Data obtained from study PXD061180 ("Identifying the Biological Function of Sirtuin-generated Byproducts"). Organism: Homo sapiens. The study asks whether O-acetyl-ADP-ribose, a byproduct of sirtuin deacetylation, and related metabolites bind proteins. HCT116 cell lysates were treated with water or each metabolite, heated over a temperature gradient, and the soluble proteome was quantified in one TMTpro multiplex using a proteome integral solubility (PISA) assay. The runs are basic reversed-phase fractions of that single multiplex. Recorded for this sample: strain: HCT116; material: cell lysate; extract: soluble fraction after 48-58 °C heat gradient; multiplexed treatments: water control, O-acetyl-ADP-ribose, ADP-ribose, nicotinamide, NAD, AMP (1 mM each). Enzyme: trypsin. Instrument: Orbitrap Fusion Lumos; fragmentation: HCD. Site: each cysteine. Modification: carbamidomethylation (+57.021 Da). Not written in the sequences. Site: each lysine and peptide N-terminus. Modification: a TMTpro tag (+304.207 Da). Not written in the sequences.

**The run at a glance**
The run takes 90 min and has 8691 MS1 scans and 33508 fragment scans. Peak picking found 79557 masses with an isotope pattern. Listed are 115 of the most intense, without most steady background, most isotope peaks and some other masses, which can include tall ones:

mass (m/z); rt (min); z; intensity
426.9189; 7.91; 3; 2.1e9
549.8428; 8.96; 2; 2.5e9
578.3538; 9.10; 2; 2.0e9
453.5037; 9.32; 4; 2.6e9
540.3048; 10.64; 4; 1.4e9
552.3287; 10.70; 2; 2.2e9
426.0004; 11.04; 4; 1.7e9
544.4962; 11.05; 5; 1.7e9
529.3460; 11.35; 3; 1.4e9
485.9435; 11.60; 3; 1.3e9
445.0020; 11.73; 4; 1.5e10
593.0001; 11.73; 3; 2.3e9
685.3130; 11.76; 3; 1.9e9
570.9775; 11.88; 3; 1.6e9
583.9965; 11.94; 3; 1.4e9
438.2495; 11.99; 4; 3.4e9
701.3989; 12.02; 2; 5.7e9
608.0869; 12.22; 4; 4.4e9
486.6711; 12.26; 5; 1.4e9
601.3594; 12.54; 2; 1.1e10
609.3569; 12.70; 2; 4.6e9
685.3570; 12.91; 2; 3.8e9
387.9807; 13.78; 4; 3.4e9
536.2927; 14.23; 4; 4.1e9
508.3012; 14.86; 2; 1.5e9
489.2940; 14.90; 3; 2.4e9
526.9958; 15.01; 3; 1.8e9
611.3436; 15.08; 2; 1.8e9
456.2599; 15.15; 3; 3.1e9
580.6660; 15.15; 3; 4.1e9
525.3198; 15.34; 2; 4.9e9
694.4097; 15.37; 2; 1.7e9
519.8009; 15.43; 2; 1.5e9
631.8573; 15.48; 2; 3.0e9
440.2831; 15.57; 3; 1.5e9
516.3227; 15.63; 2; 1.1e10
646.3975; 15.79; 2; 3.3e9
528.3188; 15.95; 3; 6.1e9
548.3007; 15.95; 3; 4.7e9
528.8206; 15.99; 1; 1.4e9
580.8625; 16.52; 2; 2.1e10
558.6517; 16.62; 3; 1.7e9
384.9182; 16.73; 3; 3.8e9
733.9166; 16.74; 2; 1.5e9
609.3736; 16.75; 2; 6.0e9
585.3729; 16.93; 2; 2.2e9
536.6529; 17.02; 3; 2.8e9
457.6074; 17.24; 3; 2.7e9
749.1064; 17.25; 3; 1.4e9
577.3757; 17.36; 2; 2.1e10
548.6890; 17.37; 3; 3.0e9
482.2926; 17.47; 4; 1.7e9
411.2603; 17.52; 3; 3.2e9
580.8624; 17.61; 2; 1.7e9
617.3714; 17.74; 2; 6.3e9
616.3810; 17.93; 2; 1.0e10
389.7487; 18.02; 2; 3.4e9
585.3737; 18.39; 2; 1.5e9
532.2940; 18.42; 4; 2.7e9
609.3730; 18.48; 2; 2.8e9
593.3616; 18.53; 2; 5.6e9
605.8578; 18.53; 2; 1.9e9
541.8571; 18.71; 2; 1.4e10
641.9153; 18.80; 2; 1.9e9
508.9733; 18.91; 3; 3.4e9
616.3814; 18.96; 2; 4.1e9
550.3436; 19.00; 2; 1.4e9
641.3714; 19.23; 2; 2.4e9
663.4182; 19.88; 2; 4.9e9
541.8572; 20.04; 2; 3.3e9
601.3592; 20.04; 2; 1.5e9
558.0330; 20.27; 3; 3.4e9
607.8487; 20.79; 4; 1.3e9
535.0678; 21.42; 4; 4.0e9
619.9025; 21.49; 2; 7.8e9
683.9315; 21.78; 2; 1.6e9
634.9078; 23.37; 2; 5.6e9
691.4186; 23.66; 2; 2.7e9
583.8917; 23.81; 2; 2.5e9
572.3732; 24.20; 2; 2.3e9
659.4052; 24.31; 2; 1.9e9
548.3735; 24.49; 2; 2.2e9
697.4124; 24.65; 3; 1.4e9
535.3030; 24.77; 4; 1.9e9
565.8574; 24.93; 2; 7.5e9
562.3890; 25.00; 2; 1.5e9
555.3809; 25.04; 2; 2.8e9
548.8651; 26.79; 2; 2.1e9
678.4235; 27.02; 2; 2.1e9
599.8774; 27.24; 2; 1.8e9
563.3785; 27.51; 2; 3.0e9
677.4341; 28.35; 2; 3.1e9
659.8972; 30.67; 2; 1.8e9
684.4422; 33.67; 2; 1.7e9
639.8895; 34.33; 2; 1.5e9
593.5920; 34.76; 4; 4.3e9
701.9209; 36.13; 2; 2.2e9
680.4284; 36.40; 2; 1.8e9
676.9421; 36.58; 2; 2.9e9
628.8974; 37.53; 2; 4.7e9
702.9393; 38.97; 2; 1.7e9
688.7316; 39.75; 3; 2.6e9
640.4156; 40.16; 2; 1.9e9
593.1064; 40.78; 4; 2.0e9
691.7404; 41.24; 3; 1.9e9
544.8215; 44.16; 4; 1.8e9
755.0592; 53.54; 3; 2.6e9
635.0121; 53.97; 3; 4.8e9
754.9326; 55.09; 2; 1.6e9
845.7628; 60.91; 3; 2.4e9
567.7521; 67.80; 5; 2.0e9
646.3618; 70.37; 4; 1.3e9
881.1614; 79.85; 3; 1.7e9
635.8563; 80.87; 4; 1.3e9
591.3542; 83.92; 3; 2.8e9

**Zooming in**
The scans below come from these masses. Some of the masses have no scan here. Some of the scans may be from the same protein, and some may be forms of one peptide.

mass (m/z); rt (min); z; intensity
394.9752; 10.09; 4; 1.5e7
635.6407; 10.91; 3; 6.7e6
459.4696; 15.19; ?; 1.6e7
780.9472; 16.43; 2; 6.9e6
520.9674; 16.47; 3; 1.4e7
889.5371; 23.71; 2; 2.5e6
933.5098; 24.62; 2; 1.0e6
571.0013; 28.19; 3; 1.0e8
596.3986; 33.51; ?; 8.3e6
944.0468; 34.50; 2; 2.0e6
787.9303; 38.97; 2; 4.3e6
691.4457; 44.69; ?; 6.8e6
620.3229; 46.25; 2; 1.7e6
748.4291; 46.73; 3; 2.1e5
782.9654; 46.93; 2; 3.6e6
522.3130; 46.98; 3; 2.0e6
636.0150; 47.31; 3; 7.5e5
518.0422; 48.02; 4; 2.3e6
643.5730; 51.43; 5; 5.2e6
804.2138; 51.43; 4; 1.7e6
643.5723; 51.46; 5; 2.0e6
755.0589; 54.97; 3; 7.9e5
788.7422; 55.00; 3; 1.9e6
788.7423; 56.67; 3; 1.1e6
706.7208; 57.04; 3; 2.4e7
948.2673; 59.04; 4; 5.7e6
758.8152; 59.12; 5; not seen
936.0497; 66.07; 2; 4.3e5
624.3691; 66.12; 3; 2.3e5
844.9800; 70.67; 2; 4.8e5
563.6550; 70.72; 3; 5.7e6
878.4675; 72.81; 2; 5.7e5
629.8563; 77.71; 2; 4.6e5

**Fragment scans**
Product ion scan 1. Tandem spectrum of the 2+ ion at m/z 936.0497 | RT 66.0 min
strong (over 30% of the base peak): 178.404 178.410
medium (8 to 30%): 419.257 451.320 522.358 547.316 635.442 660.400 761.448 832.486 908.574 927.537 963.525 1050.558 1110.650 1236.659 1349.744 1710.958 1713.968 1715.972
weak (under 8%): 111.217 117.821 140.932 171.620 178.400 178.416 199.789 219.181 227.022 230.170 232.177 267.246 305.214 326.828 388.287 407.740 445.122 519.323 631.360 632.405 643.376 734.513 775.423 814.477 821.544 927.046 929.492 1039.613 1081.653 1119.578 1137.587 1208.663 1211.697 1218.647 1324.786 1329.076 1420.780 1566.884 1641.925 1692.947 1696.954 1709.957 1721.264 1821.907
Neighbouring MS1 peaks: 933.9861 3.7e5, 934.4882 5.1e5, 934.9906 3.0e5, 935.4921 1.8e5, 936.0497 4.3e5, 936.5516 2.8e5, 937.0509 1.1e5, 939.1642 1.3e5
Peaks accounted for:
y_1	451.320
y_2	522.358
y_3	635.442
y_4	734.513
y_5	821.544
y_6	908.574
y_7	1039.613
y_8	1110.650
y_9	1211.697
y_10	1324.786
b_1	419.257
b_2	547.316
b_3	660.400
b_4	761.448
b_5	832.486
b_6	963.525
b_7	1050.558
b_8	1137.587
b_9	1236.659
b_10	1349.744
b_11	1420.780
b_3-NH3	643.376
b_5-H2O	814.477
b_8-H2O	1119.578
b_9-H2O	1218.647
a_2	519.323
a_3	632.405
a_9	1208.663
precursor-H2O++	927.046
precursor-NH3++	927.537
tag ion	305.214
Hits:
#1 NQLTAMSSVLAK: 99%

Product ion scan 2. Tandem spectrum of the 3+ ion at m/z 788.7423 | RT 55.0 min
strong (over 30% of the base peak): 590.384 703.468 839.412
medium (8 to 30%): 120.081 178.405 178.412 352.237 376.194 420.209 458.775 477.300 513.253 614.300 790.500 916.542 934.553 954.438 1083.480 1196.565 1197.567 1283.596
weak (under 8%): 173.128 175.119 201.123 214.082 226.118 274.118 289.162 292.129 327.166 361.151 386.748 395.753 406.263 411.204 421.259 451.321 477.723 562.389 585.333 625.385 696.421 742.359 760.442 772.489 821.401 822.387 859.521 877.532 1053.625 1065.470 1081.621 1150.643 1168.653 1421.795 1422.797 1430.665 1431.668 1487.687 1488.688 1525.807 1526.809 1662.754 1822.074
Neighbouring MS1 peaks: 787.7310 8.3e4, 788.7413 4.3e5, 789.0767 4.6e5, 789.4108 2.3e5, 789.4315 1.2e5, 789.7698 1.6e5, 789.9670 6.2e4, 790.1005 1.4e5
Peaks accounted for:
y_1	175.119
y_2	289.162
y_3	376.194
y_4	513.253
y_5	614.300
y_6	742.359
y_7	839.412
y_7++	420.209
y_8	954.438
y_8++	477.723
y_9	1083.480
y_10	1196.565
y_11	1283.596
y_12	1430.665
y_13	1487.687
b_1	406.263
b_2	477.300
b_3	590.384
b_4	703.468
b_5	790.500
b_6	877.532
b_7	934.553
b_8	1081.621
b_9	1168.653
b_12	1525.807
y_7-H2O	821.401
y_7-NH3	822.387
y_7-H2O++	411.204
y_9-H2O	1065.470
b_5-H2O	772.489
b_6-H2O	859.521
b_7-H2O	916.542
b_9-H2O	1150.643
a_3	562.389
a_8	1053.625
int LS-CO	173.128
int LS	201.123
int PQ	226.118
int SGF-H2O	274.118
int SGF	292.129
int PQT	327.166
imm F	120.081
y_10 iso1	1197.567
y_12 iso1	1431.668
y_13 iso1	1488.688
b_12 iso1	1526.809
Hits:
#1 TALLSSGFSLEDPQTHSNR: 99%

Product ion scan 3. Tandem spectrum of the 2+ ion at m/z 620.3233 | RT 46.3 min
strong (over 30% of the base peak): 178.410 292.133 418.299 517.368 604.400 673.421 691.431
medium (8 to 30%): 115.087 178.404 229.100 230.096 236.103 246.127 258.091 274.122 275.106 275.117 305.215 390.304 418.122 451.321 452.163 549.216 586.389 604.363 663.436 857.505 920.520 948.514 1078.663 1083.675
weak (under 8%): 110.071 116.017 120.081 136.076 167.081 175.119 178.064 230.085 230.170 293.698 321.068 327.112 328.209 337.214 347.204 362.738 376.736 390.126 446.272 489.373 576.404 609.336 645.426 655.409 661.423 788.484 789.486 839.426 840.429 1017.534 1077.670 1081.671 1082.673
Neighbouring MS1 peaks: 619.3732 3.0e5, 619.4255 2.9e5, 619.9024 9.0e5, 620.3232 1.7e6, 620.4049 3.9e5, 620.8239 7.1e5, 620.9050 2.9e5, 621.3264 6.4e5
Peaks accounted for:
y_2	292.133
y_3	452.163
y_4	549.216
b_1	418.299
b_2	517.368
b_3	604.400
b_4	691.431
b_5	788.484
b_6	948.514
y_2-H2O	274.122
b_3-H2O	586.389
b_4-H2O	673.421
a_1	390.304
a_2	489.373
a_3	576.404
a_4	663.436
a_6	920.520
int PC-CO	230.096
int PC	258.091
int CC	321.068
int PCC	418.122
tag ion	305.215
Hits:
#1 LVSSPCCI: 99%

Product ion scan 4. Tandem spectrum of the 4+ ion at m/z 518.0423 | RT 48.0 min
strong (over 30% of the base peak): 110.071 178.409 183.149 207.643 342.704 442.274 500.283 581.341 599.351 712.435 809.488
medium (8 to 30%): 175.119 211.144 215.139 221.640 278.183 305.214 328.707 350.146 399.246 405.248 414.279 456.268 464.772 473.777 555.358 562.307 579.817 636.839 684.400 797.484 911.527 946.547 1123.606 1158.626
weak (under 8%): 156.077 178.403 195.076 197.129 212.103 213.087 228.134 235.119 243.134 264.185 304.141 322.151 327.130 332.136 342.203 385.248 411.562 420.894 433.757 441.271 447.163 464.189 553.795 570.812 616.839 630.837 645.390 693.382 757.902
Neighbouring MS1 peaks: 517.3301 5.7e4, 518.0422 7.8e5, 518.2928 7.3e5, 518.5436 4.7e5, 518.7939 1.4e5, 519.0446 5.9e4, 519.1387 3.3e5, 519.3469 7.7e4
Peaks accounted for:
y_1	175.119
y_4	500.283
y_5	599.351
y_6	712.435
y_7	809.488
y_7++	405.248
y_8	946.547
y_8++	473.777
y_10	1158.626
y_10++	579.817
y_11++	636.839
y_12++	693.382
y_13++	757.902
b_1	442.274
b_1++	221.640
b_2	555.358
b_2++	278.183
b_3	684.400
b_3++	342.704
b_4	797.484
b_4++	399.246
b_5	911.527
b_5++	456.268
b_7	1123.606
b_7++	562.307
b_8++	630.837
b_8+++	420.894
y_5-H2O	581.341
y_8-H2O++	464.772
y_10-H2O++	570.812
b_7-NH3++	553.795
a_1	414.279
int PI-CO	183.149
int T[Dehydrated]L	197.129
int PI	211.144
int NP	212.103
int PD	213.087
int LE-CO	215.139
int IN	228.134
int HP	235.119
int LE	243.134
int NPD	327.130
int IVE	342.203
int PDH	350.146
int NPDH	464.189
imm H	110.071
tag ion	305.214
Hits:
#1 HLEINPDHPIVET[Dehydrated]LR: 50%
#2 HLEINPDHPIVE[Dehydrated]TLR: 35%
Too few site-determining ions to place the modification firmly.

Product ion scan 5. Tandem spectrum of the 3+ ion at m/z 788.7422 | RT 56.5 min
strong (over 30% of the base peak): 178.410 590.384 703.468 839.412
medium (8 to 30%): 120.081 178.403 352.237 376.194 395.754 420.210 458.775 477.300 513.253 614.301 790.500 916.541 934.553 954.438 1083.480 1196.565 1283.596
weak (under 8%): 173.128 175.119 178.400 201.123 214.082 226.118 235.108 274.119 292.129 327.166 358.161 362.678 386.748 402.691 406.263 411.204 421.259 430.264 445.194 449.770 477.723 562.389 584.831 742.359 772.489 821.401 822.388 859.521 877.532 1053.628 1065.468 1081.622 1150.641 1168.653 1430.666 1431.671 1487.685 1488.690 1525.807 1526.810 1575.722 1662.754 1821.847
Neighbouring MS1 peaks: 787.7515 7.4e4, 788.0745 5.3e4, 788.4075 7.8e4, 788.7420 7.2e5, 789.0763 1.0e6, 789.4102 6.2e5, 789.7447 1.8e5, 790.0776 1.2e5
The same precursor as scan 2, but 2 min later. Shared peaks include that scan's y_7++, y_8, y_8++, y_9, y_10, y_11, y_12 and y_13.
Peaks accounted for:
y_1	175.119
y_3	376.194
y_4	513.253
y_5	614.301
y_6	742.359
y_7	839.412
y_7++	420.210
y_8	954.438
y_8++	477.723
y_9	1083.480
y_10	1196.565
y_11	1283.596
y_12	1430.666
y_13	1487.685
b_1	406.263
b_2	477.300
b_3	590.384
b_4	703.468
b_5	790.500
b_6	877.532
b_7	934.553
b_8	1081.622
b_9	1168.653
b_12	1525.807
y_6-H2O++	362.678
y_7-H2O	821.401
y_7-NH3	822.388
y_7-H2O++	411.204
y_9-H2O	1065.468
b_5-H2O	772.489
b_6-H2O	859.521
b_7-H2O	916.541
b_9-H2O	1150.641
a_3	562.389
a_8	1053.628
int LS-CO	173.128
int LS	201.123
int PQ	226.118
int FS	235.108
int SGF-H2O	274.119
int SGF	292.129
int PQT	327.166
int LED	358.161
int SLED	445.194
imm F	120.081
y_12 iso1	1431.671
y_13 iso1	1488.690
Hits:
#1 TALLSSGFSLEDPQTHSNR: 99%

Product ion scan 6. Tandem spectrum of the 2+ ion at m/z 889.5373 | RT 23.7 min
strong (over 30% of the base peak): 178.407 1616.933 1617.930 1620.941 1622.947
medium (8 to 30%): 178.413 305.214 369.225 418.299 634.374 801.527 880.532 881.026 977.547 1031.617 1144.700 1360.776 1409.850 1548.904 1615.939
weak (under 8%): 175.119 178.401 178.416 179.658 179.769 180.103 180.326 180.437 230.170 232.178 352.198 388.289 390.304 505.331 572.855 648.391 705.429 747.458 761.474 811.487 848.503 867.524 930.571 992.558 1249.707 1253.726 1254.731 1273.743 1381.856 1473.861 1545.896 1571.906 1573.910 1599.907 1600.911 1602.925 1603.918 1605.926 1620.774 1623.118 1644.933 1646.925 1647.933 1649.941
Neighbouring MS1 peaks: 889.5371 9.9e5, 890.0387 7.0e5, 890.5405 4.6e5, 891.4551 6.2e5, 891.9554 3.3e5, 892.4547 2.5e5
Peaks accounted for:
y_1	175.119
y_3	369.225
y_4	801.527
y_5	930.571
y_6	1031.617
y_7	1144.700
y_7++	572.855
y_8	1273.743
y_9	1360.776
b_1	418.299
b_2	505.331
b_3	634.374
b_4	747.458
b_5	848.503
b_6	977.547
b_7	1409.850
b_7++	705.429
y_3-NH3	352.198
a_1	390.304
a_7	1381.856
precursor-H2O++	880.532
precursor-NH3++	881.026
tag ion	305.214
Hits:
#1 LSEITEKPPR: 99%

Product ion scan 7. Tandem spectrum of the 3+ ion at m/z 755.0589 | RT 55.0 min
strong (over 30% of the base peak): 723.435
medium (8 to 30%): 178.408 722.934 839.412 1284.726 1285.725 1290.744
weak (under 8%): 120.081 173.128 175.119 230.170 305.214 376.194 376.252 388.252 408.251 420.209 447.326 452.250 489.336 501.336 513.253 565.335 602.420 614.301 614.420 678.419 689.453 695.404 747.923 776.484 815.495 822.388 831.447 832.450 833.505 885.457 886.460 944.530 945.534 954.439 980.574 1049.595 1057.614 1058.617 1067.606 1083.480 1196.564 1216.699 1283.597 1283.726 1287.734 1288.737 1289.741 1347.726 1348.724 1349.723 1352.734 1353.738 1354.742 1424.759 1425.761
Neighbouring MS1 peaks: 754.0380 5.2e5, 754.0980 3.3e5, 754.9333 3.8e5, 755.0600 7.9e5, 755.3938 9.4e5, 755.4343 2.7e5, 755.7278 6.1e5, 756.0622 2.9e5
Against scan 5, the neutral mass is about 101.05 Da lighter. Recurring here: scan 5's y_4, y_5, y_7, y_7++, y_8, y_9, y_10 and y_11. Moved by the same mass: that scan's b_2 to 376.252 (b_1 here), b_3 to 489.336 (b_2 here), b_4 to 602.420 (b_3 here), b_5 to 689.453 (b_4 here), b_6 to 776.484 (b_5 here).
Peaks accounted for:
y_1	175.119
y_3	376.194
y_4	513.253
y_5	614.301
y_7	839.412
y_7++	420.209
y_8	954.439
y_9	1083.480
y_10	1196.564
y_11	1283.597
b_1	376.252
b_2	489.336
b_3	602.420
b_4	689.453
b_5	776.484
b_6	833.505
b_7	980.574
b_8	1067.606
b_11	1424.759
y_7-NH3	822.388
b_6-H2O	815.495
b_8-H2O	1049.595
imm F	120.081
tag ion	305.214
b_11 iso1	1425.761
Hits:
#1 ALLSSGFSLEDPQTHSNR: 99%

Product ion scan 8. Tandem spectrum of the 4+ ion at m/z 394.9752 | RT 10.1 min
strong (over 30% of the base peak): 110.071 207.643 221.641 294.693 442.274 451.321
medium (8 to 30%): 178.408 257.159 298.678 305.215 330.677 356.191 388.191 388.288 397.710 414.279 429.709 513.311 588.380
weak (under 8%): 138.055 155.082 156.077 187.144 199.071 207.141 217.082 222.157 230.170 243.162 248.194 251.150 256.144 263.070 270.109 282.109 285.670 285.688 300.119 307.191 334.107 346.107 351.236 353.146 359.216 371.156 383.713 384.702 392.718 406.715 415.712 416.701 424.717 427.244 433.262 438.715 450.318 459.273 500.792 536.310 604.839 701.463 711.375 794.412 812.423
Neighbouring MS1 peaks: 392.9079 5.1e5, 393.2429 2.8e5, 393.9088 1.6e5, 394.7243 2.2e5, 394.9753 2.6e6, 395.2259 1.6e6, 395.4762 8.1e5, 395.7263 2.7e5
Peaks accounted for:
y_1	451.321
y_2	588.380
y_2++	294.693
y_3	701.463
y_3++	351.236
y_5++	459.273
b_1	442.274
b_1++	221.641
b_2	513.311
b_2++	257.159
b_3++	330.677
b_4++	388.191
b_5++	438.715
b_4-CH4SO	711.375
b_5-CH4SO	812.423
b_5-H2O++	429.709
a_1	414.279
int DT-H2O	199.071
int DT	217.082
int LH	251.150
int M[Oxidation]D	263.070
int AM[Oxidation]D	334.107
imm H	110.071
tag ion	305.215
Hits:
#1 HAM[Oxidation]DTLHK: 99%

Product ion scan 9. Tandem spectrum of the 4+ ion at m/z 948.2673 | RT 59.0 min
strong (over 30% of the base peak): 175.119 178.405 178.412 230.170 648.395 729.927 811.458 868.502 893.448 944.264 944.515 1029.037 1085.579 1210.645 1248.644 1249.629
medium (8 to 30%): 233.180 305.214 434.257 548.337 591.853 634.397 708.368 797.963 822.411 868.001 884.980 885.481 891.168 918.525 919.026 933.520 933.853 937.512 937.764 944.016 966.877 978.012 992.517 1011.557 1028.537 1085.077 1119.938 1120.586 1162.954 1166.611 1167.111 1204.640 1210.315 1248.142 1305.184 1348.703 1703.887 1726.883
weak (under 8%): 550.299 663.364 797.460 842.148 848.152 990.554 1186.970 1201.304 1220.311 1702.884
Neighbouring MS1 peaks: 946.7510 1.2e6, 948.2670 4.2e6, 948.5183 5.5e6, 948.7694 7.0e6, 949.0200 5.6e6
Peaks accounted for:
y_1	175.119
y_4	550.299
y_6	708.368
y_7	822.411
y_8	893.448
y_9	992.517
y_10	1120.586
y_11	1249.629
y_13++	884.980
y_15++	978.012
y_16++	1028.537
y_17++	1085.077
y_18++	1166.611
y_19++	1248.142
b_1	434.257
b_3	663.364
b_4++	548.337
b_5++	591.853
b_6++	648.395
b_7++	729.927
b_8++	811.458
b_9++	868.001
b_10++	918.525
b_12++	1011.557
b_16+++	933.520
precursor-NH3++++	944.016
tag ion	305.214
b_9++ iso1	868.502
y_13++ iso1	885.481
b_10++ iso1	919.026
b_16+++ iso1	933.853
precursor-NH3++++ iso1	944.264
precursor-NH3++++ iso2	944.515
y_16++ iso1	1029.037
y_17++ iso1	1085.579
y_18++ iso1	1167.111
y_19++ iso1	1248.644
Hits:
#1 ETQKSIYYITGESKEQVANSAFVER: 99%

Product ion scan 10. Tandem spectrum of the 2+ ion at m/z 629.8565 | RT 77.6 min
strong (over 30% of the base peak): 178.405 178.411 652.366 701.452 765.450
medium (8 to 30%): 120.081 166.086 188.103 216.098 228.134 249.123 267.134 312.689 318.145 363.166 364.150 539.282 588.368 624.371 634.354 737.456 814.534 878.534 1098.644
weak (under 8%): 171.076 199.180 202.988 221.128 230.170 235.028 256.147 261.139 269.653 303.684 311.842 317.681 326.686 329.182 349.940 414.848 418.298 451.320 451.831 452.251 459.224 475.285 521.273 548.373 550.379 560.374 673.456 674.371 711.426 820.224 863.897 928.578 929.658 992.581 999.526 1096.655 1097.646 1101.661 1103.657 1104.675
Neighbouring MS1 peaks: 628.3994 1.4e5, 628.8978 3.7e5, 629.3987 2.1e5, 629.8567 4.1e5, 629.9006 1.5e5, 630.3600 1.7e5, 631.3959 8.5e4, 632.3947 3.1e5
Peaks accounted for:
y_1	166.086
y_2	267.134
b_1	452.251
b_2	539.282
b_3	652.366
b_4	765.450
b_5	878.534
b_6	992.581
y_2-H2O	249.123
y_3-H2O	363.166
y_3-NH3	364.150
b_2-CH4SO	475.285
b_2-H2O	521.273
b_3-CH4SO	588.368
b_3-H2O	634.354
b_4-CH4SO	701.452
b_5-CH4SO	814.534
b_6-CH4SO	928.578
a_3	624.371
a_4	737.456
int INT	329.182
imm F	120.081
Hits:
#1 M[Oxidation]SLIINTF: 99%

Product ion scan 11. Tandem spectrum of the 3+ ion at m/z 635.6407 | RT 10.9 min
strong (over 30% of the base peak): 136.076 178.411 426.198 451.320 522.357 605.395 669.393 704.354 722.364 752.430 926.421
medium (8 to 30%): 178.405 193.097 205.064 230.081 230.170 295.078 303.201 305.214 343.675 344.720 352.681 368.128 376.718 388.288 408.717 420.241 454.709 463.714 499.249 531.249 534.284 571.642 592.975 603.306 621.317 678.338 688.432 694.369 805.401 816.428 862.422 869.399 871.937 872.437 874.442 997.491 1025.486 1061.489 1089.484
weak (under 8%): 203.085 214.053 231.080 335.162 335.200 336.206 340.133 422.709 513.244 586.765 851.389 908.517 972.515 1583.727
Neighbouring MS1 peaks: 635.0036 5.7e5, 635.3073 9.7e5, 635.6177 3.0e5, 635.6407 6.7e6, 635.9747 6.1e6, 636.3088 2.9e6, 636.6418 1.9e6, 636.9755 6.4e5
Peaks accounted for:
y_1	451.320
y_2	522.357
y_4	816.428
y_4++	408.717
b_1	420.241
b_2	534.284
b_3	621.317
b_4	722.364
b_5	869.399
b_6	926.421
b_7	1089.484
b_3-H2O	603.306
b_4-H2O	704.354
b_5-CH4SO	805.401
b_5-H2O	851.389
b_6-CH4SO	862.422
b_7-CH4SO	1025.486
a_4	694.369
a_7	1061.489
int M[Oxidation]G	205.064
int MM[Dioxidation]	295.078
int M[Oxidation]GY	368.128
imm Y	136.076
tag ion	305.214
Hits:
#1 DNSTM[Oxidation]GYMM[Dioxidation]AK: 55%
#2 DNSTM[Oxidation]GYM[Dioxidation]MAK: 30%
Too few site-determining ions to place the modification firmly.

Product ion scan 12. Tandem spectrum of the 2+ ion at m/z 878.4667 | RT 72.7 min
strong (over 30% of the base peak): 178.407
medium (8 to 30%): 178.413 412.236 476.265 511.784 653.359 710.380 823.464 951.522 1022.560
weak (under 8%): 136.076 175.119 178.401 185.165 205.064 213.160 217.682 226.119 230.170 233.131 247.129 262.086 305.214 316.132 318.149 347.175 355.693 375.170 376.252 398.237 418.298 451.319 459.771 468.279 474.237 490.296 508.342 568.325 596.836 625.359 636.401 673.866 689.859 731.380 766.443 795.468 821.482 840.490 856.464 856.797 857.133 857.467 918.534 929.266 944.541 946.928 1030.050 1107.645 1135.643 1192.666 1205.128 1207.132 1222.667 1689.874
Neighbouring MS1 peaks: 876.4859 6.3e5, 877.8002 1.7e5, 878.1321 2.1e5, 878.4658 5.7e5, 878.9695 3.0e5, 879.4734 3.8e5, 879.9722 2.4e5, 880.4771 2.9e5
Peaks accounted for:
y_2	247.129
b_1	376.252
b_3	490.296
b_4	653.359
b_5	710.380
b_6	823.464
b_7	951.522
b_8	1022.560
b_9	1135.643
b_10	1192.666
a_4	625.359
a_6	795.468
a_9	1107.645
int GGM[Oxidation]	262.086
int GM[Oxidation]L	318.149
int LGGM[Oxidation]	375.170
imm Y	136.076
tag ion	305.214
Hits:
#1 AGGYGIQALGGM[Oxidation]LVE: 99%

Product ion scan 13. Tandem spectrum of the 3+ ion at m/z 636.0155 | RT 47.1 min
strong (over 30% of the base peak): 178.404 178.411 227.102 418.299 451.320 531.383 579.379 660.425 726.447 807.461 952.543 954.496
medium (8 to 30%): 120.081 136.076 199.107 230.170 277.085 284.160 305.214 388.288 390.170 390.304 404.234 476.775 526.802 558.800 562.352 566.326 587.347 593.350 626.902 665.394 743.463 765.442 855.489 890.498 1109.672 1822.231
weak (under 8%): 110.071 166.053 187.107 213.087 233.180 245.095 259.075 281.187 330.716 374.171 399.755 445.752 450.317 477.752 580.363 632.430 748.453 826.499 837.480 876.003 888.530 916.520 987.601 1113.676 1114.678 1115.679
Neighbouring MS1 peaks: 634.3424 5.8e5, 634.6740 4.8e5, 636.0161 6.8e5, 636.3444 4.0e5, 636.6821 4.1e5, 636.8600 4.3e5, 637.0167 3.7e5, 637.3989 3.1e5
Peaks accounted for:
y_1	451.320
y_2	579.379
y_3	726.447
y_4	855.489
y_5	952.543
y_5++	476.775
b_1	418.299
b_2	531.383
b_3	660.425
b_4	807.461
b_5	954.496
y_2-NH3	562.352
y_4-H2O	837.480
b_4-CH4SO	743.463
b_5-CH4SO	890.498
a_1	390.304
a_3	632.430
int PE-CO	199.107
int PE	227.102
int M[Oxidation]P	245.095
int EM[Oxidation]-H2O	259.075
int EM[Oxidation]	277.085
int PEF	374.171
int IEM[Oxidation]	390.170
imm F	120.081
tag ion	305.214
Hits:
#1 IIEM[Oxidation]M[Oxidation]PEFQK: 99%

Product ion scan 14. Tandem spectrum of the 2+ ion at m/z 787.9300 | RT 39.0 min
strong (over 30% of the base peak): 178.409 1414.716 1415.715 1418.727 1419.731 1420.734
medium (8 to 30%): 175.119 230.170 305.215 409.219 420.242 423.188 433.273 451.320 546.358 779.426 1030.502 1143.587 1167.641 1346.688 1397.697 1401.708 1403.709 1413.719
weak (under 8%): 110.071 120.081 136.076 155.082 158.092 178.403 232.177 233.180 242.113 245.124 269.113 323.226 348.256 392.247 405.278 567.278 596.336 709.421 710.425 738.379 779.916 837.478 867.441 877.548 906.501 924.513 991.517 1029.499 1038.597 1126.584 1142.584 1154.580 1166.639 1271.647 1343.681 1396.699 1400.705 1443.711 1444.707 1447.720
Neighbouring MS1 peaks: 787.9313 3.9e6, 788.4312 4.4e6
Peaks accounted for:
y_1	175.119
y_3	409.219
y_6	738.379
y_8	1029.499
y_9	1142.584
b_1	433.273
b_2	546.358
b_3	709.421
b_4	837.478
b_5	924.513
b_7	1166.639
y_1-NH3	158.092
y_2-NH3	245.124
b_5-H2O	906.501
a_1	405.278
imm F	120.081
imm Y	136.076
tag ion	305.215
Hits:
#1 QIYQSIEFSR: 99%

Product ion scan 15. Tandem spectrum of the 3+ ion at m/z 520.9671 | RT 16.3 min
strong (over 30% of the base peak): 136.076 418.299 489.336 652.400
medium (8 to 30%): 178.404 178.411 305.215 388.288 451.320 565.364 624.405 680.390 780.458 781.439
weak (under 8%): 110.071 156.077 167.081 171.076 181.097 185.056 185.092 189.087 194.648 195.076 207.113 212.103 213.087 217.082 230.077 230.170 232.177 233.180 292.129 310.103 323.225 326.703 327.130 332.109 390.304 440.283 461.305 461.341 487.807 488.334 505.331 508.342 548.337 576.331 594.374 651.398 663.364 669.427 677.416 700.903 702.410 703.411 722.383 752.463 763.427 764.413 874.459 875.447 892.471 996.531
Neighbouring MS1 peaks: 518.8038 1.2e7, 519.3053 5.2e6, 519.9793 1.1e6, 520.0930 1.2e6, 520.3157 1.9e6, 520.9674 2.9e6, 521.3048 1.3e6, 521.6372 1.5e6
Peaks accounted for:
y_1	451.320
y_2	565.364
y_3	680.390
y_4	781.439
b_1	418.299
b_2	489.336
b_3	652.400
b_4	780.458
b_6	996.531
y_2-NH3	548.337
y_3-NH3	663.364
y_4-NH3	764.413
y_5-NH3	892.471
b_4-NH3	763.427
a_1	390.304
a_2	461.341
a_3	624.405
a_4	752.463
int TD-CO	189.087
int TD	217.082
int DN	230.077
int YQ	292.129
imm Y	136.076
tag ion	305.215
Hits:
#1 LAYQTDNK: 99%

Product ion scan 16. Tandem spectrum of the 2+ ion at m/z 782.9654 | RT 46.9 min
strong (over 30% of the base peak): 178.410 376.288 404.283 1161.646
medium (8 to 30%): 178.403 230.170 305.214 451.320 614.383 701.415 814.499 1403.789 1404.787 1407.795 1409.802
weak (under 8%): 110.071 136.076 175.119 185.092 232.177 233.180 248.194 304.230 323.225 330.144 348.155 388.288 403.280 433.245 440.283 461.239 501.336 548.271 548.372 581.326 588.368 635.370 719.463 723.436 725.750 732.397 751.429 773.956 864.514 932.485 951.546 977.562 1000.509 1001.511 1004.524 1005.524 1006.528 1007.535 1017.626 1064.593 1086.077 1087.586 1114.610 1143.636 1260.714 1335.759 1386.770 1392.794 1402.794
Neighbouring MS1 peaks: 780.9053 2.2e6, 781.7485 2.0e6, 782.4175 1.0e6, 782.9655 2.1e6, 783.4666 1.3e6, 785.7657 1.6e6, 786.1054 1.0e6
Peaks accounted for:
y_1	451.320
y_2	614.383
y_3	701.415
y_4	814.499
y_5	977.562
y_6	1064.593
y_7	1161.646
y_7++	581.326
b_1	404.283
b_2	501.336
b_3	588.368
b_4	751.429
b_5	864.514
b_6	951.546
b_7	1114.610
y_7-H2O	1143.636
a_1	376.288
a_4	723.436
precursor-H2O++	773.956
int PS	185.092
int PSY-H2O	330.144
int PSY	348.155
int PSYL	461.239
int PSYLS	548.271
imm Y	136.076
tag ion	305.214
Hits:
#1 VPSYLSYK: 99%

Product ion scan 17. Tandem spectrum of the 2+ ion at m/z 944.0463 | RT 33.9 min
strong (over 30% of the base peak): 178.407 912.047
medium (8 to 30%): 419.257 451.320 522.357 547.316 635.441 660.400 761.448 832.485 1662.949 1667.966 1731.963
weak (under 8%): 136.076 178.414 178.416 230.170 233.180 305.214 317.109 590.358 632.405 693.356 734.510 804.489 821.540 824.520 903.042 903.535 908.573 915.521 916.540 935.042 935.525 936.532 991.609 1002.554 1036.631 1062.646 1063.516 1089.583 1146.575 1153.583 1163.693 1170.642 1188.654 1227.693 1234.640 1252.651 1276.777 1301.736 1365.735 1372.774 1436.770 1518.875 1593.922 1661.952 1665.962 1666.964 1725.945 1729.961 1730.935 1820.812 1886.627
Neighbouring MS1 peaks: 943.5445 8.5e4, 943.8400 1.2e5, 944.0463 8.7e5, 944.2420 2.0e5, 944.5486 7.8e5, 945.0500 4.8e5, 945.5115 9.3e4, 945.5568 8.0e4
Compared with scan 1, this peptide measures about 15.99 Da heavier. Shared peaks include scan 1's b_4, b_5, y_1, y_2, y_3, y_4, y_5 and y_6. Shifted by that mass: that scan's b_8 to 1153.583, b_9 to 1252.651, b_10 to 1365.735, b_11 to 1436.770, y_9 to 1227.693.
Peaks accounted for:
y_1	451.320
y_2	522.357
y_3	635.441
y_4	734.510
y_5	821.540
y_6	908.573
y_9	1227.693
b_1	419.257
b_2	547.316
b_3	660.400
b_4	761.448
b_5	832.485
b_8	1153.583
b_9	1252.651
b_10	1365.735
b_11	1436.770
y_7-CH4SO	991.609
y_8-CH4SO	1062.646
y_9-CH4SO	1163.693
y_10-CH4SO	1276.777
b_6-CH4SO	915.521
b_7-CH4SO	1002.554
b_8-CH4SO	1089.583
b_9-CH4SO	1188.654
b_9-H2O	1234.640
b_10-CH4SO	1301.736
b_11-CH4SO	1372.774
a_3	632.405
a_5	804.489
precursor-CH4SO++	912.047
precursor-H2O++	935.042
precursor-NH3++	935.525
tag ion	305.214
Hits:
#1 NQLTAM[Oxidation]SSVLAK: 99%

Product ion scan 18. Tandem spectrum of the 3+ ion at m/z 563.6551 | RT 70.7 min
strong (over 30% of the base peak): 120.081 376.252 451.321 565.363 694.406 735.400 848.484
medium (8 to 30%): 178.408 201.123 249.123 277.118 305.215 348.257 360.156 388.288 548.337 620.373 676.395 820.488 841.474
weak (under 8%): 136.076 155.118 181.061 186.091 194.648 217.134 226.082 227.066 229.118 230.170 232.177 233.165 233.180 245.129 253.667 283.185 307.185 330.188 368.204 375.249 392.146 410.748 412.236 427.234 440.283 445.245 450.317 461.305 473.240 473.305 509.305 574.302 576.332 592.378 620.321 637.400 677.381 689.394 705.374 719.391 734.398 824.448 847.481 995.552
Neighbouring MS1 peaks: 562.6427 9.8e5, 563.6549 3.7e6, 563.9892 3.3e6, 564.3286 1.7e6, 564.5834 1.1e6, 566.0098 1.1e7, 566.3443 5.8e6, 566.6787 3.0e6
Peaks accounted for:
y_1	451.321
y_2	565.363
y_2++	283.185
y_3	694.406
y_4	841.474
b_1	376.252
b_2	473.305
b_3	620.373
b_4	735.400
b_5	848.484
b_6	995.552
y_2-NH3	548.337
y_3-H2O	676.395
y_3-NH3	677.381
y_4-NH3	824.448
y_4-H2O++	412.236
a_1	348.257
a_3	592.378
a_5	820.488
int DL-CO	201.123
int PF-CO	217.134
int DL	229.118
int PF	245.129
int FE-CO	249.123
int FE	277.118
int PFD	360.156
int PFDL	473.240
imm F	120.081
tag ion	305.215
Hits:
#1 APFDLFENK: 99%

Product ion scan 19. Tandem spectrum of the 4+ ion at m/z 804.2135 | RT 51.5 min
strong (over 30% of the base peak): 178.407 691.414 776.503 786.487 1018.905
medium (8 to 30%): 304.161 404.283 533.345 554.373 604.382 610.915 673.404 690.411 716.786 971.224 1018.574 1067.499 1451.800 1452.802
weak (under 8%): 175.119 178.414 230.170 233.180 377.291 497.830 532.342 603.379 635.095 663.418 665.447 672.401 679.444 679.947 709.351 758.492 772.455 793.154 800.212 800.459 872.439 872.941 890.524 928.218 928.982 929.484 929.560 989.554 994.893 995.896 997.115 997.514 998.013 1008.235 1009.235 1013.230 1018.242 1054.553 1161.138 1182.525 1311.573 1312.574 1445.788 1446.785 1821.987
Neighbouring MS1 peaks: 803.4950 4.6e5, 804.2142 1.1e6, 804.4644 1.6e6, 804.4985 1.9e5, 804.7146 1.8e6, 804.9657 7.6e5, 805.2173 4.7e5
Peaks accounted for:
y_1	175.119
y_2	304.161
y_5	709.351
y_8	1067.499
y_9	1182.525
y_10	1311.573
y_11++	872.439
y_12++	928.982
y_13++	997.514
b_4++	497.830
b_5++	554.373
b_6++	610.915
b_7++	679.444
b_9+++	635.095
b_7++ iso1	679.947
y_11++ iso1	872.941
y_12++ iso1	929.484
y_13++ iso1	998.013
y_10 iso1	1312.574
Hits:
#1 GTKVILHLKEDQTEYLEER: 90%

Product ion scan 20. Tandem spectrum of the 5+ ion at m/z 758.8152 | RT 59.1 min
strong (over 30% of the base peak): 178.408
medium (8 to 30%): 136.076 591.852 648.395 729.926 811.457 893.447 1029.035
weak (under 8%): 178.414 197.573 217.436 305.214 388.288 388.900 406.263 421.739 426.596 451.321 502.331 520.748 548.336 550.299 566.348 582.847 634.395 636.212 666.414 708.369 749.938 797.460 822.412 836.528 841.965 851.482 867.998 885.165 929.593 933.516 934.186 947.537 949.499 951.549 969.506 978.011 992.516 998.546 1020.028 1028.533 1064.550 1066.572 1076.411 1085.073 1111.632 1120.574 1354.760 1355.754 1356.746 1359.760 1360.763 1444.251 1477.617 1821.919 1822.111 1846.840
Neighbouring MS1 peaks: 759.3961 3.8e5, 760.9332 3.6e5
The same neutral mass as scan 9, in a different charge state and at about the same time. Recurring here: scan 9's y_6, y_7, y_8, y_9, y_10, y_15++, y_16++ and y_17++.
Peaks accounted for:
y_4	550.299
y_6	708.369
y_7	822.412
y_8	893.447
y_9	992.516
y_10	1120.574
y_14++	949.499
y_15++	978.011
y_16++	1028.533
y_17++	1085.073
b_4++	548.336
b_5++	591.852
b_6++	648.395
b_7++	729.926
b_8++	811.457
b_9++	867.998
b_16+++	933.516
y_15-NH3++	969.506
y_16-NH3++	1020.028
b_5-H2O++	582.847
a_1	406.263
imm Y	136.076
tag ion	305.214
y_16++ iso1	1029.035
Hits:
#1 ETQKSIYYITGESKEQVANSAFVER: 98%

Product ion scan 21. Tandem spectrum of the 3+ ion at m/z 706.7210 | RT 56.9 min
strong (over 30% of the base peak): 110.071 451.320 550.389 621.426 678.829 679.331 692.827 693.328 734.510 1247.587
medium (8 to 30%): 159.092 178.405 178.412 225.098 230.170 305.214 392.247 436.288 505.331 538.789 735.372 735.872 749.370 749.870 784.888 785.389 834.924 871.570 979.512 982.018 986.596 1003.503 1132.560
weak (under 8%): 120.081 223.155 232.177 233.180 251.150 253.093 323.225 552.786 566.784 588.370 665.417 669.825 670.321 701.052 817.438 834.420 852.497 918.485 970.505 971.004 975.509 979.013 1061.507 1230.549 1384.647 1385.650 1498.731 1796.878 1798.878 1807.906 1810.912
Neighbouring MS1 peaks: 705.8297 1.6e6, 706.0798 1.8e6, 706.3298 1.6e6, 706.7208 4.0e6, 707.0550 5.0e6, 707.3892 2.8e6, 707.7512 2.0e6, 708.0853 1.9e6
Peaks accounted for:
y_1	451.320
y_2	550.389
y_3	621.426
y_4	734.510
y_5	871.570
y_5++	436.288
y_6	986.596
b_1	392.247
b_2	505.331
b_3	588.370
b_5	817.438
b_7	1132.560
b_8	1247.587
b_9	1384.647
b_9++	692.827
b_10++	749.370
b_11++	784.888
b_12++	834.420
precursor-NH3+++	701.052
int HL-CO	223.155
int DH-CO	225.098
int HL	251.150
int DH	253.093
imm H	110.071
imm W	159.092
tag ion	305.214
b_9++ iso1	693.328
b_10++ iso1	749.870
b_11++ iso1	785.389
b_12++ iso1	834.924
b_9 iso1	1385.650
Hits:
#1 SLT[Dehydrated]NDWEDHLAVK: 60%
#2 SLTND[Dehydrated]WEDHLAVK: 30%
Too few site-determining ions to place the modification firmly.

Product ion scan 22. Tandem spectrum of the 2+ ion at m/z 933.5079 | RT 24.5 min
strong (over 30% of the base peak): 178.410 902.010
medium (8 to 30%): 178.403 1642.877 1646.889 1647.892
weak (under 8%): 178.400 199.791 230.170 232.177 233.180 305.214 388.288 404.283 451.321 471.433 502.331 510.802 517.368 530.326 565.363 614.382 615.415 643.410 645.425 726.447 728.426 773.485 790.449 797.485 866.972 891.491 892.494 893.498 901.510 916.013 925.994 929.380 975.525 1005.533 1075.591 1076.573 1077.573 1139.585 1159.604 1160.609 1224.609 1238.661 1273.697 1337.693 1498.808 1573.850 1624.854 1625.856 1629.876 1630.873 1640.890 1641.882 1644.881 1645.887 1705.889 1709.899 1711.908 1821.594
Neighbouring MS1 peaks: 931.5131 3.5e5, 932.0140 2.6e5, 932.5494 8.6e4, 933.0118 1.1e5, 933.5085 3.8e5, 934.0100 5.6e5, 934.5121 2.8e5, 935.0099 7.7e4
Peaks accounted for:
y_1	451.321
y_2	565.363
y_3	728.426
y_4	891.491
y_5	1005.533
y_6	1076.573
b_2	530.326
b_3	643.410
b_4	790.449
b_6	975.525
y_7-CH4SO	1159.604
b_4-CH4SO	726.447
b_5-CH4SO	797.485
a_2	502.331
a_3	615.415
precursor-CH4SO++	901.510
tag ion	305.214
y_7-CH4SO iso1	1160.609
Hits:
#1 PQLM[Oxidation]ANYYNK: 90%

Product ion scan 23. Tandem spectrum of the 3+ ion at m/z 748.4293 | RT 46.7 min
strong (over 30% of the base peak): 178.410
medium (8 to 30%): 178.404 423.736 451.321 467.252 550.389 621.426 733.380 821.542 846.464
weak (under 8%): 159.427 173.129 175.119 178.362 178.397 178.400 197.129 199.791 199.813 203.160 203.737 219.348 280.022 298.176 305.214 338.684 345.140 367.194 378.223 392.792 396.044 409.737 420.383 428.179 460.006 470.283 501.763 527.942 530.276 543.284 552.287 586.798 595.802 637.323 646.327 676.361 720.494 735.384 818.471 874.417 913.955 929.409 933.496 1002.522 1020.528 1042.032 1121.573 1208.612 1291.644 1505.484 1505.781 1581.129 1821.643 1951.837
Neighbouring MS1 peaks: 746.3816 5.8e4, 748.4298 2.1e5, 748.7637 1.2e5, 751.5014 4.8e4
Peaks accounted for:
y_1	451.321
y_2	550.389
y_3	621.426
y_4	720.494
y_5	821.542
b_3	676.361
b_4	733.380
b_5	846.464
b_6	933.496
b_7	1020.528
b_8	1121.573
b_9	1208.612
b_7-H2O	1002.522
b_10-H2O	1291.644
b_12-H2O	1505.781
a_5	818.471
tag ion	305.214
Hits:
#1 DQQGLSSTSTLTVAVK: 99%

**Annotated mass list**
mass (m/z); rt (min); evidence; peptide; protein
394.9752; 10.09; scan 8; HAM[Oxidation]DTLHK; MTA1
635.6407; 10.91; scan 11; DNSTM[Oxidation]GYMM[Dioxidation]AK (site uncertain); HSP90AB1 (or a close relative)
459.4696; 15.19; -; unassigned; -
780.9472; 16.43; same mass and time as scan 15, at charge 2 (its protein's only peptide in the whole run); LAYQTDNK; TTC19 (rests on one peptide)
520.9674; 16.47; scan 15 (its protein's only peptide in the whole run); LAYQTDNK; TTC19 (rests on one peptide)
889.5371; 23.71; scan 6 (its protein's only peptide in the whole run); LSEITEKPPR; SIRT1 (rests on one peptide)
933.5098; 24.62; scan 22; PQLM[Oxidation]ANYYNK; EIF3A
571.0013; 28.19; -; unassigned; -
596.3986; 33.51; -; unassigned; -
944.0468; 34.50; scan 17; NQLTAM[Oxidation]SSVLAK; EIF3A
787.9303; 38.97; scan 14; QIYQSIEFSR; EIF3A
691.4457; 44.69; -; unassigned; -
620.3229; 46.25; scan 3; LVSSPCCI; HSP90AB1 (or a close relative)
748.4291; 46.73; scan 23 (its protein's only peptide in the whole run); DQQGLSSTSTLTVAVK; KIAA0319 (rests on one peptide)
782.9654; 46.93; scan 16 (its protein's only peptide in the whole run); VPSYLSYK; FZD2 (rests on one peptide)
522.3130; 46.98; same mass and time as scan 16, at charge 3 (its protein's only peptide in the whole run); VPSYLSYK; FZD2 (rests on one peptide)
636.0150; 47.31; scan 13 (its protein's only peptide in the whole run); IIEM[Oxidation]M[Oxidation]PEFQK; NT5C3A (rests on one peptide)
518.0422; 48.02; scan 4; HLEINPDHPIVET[Dehydrated]LR (site uncertain); HSP90AB1
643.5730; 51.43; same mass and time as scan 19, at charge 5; GTKVILHLKEDQTEYLEER; HSP90AB1 (or a close relative)
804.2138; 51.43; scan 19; GTKVILHLKEDQTEYLEER; HSP90AB1 (or a close relative)
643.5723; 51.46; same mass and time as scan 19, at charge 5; GTKVILHLKEDQTEYLEER; HSP90AB1 (or a close relative)
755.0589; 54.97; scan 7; ALLSSGFSLEDPQTHSNR; HSP90AB1
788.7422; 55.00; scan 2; TALLSSGFSLEDPQTHSNR; HSP90AB1
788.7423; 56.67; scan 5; TALLSSGFSLEDPQTHSNR; HSP90AB1
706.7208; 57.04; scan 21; SLT[Dehydrated]NDWEDHLAVK (site uncertain); HSP90AB1 (or a close relative)
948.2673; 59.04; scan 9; ETQKSIYYITGESKEQVANSAFVER; HSP90AB1
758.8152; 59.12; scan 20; ETQKSIYYITGESKEQVANSAFVER; HSP90AB1
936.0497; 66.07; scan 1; NQLTAMSSVLAK; EIF3A
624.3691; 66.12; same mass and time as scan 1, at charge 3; NQLTAMSSVLAK; EIF3A
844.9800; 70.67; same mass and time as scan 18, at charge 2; APFDLFENK; HSP90AB1 (or a close relative)
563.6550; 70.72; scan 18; APFDLFENK; HSP90AB1 (or a close relative)
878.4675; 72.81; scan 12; AGGYGIQALGGM[Oxidation]LVE; ASMTL
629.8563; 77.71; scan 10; M[Oxidation]SLIINTF; HSP90AB1 (or a close relative)

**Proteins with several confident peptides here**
- Scans 1, 14, 17 and 22: 3 peptides of Eukaryotic translation initiation factor 3 subunit A (EIF3A, Q14152). These scans cover residues 269-278, 445-454 and 521-532 of its 1382 residues.
- Scans 2, 3, 4, 5, 7, 9, 10, 11, 18, 19, 20 and 21: 10 peptides of Heat shock protein HSP 90-beta (HSP90AB1, P08238). These scans cover residues 25-32, 178-196, 307-319, 339-347, 478-502, 584-591, 613-623, 625-639 and 661-679 of its 724 residues. 6 of the peptides could also come from a close relative.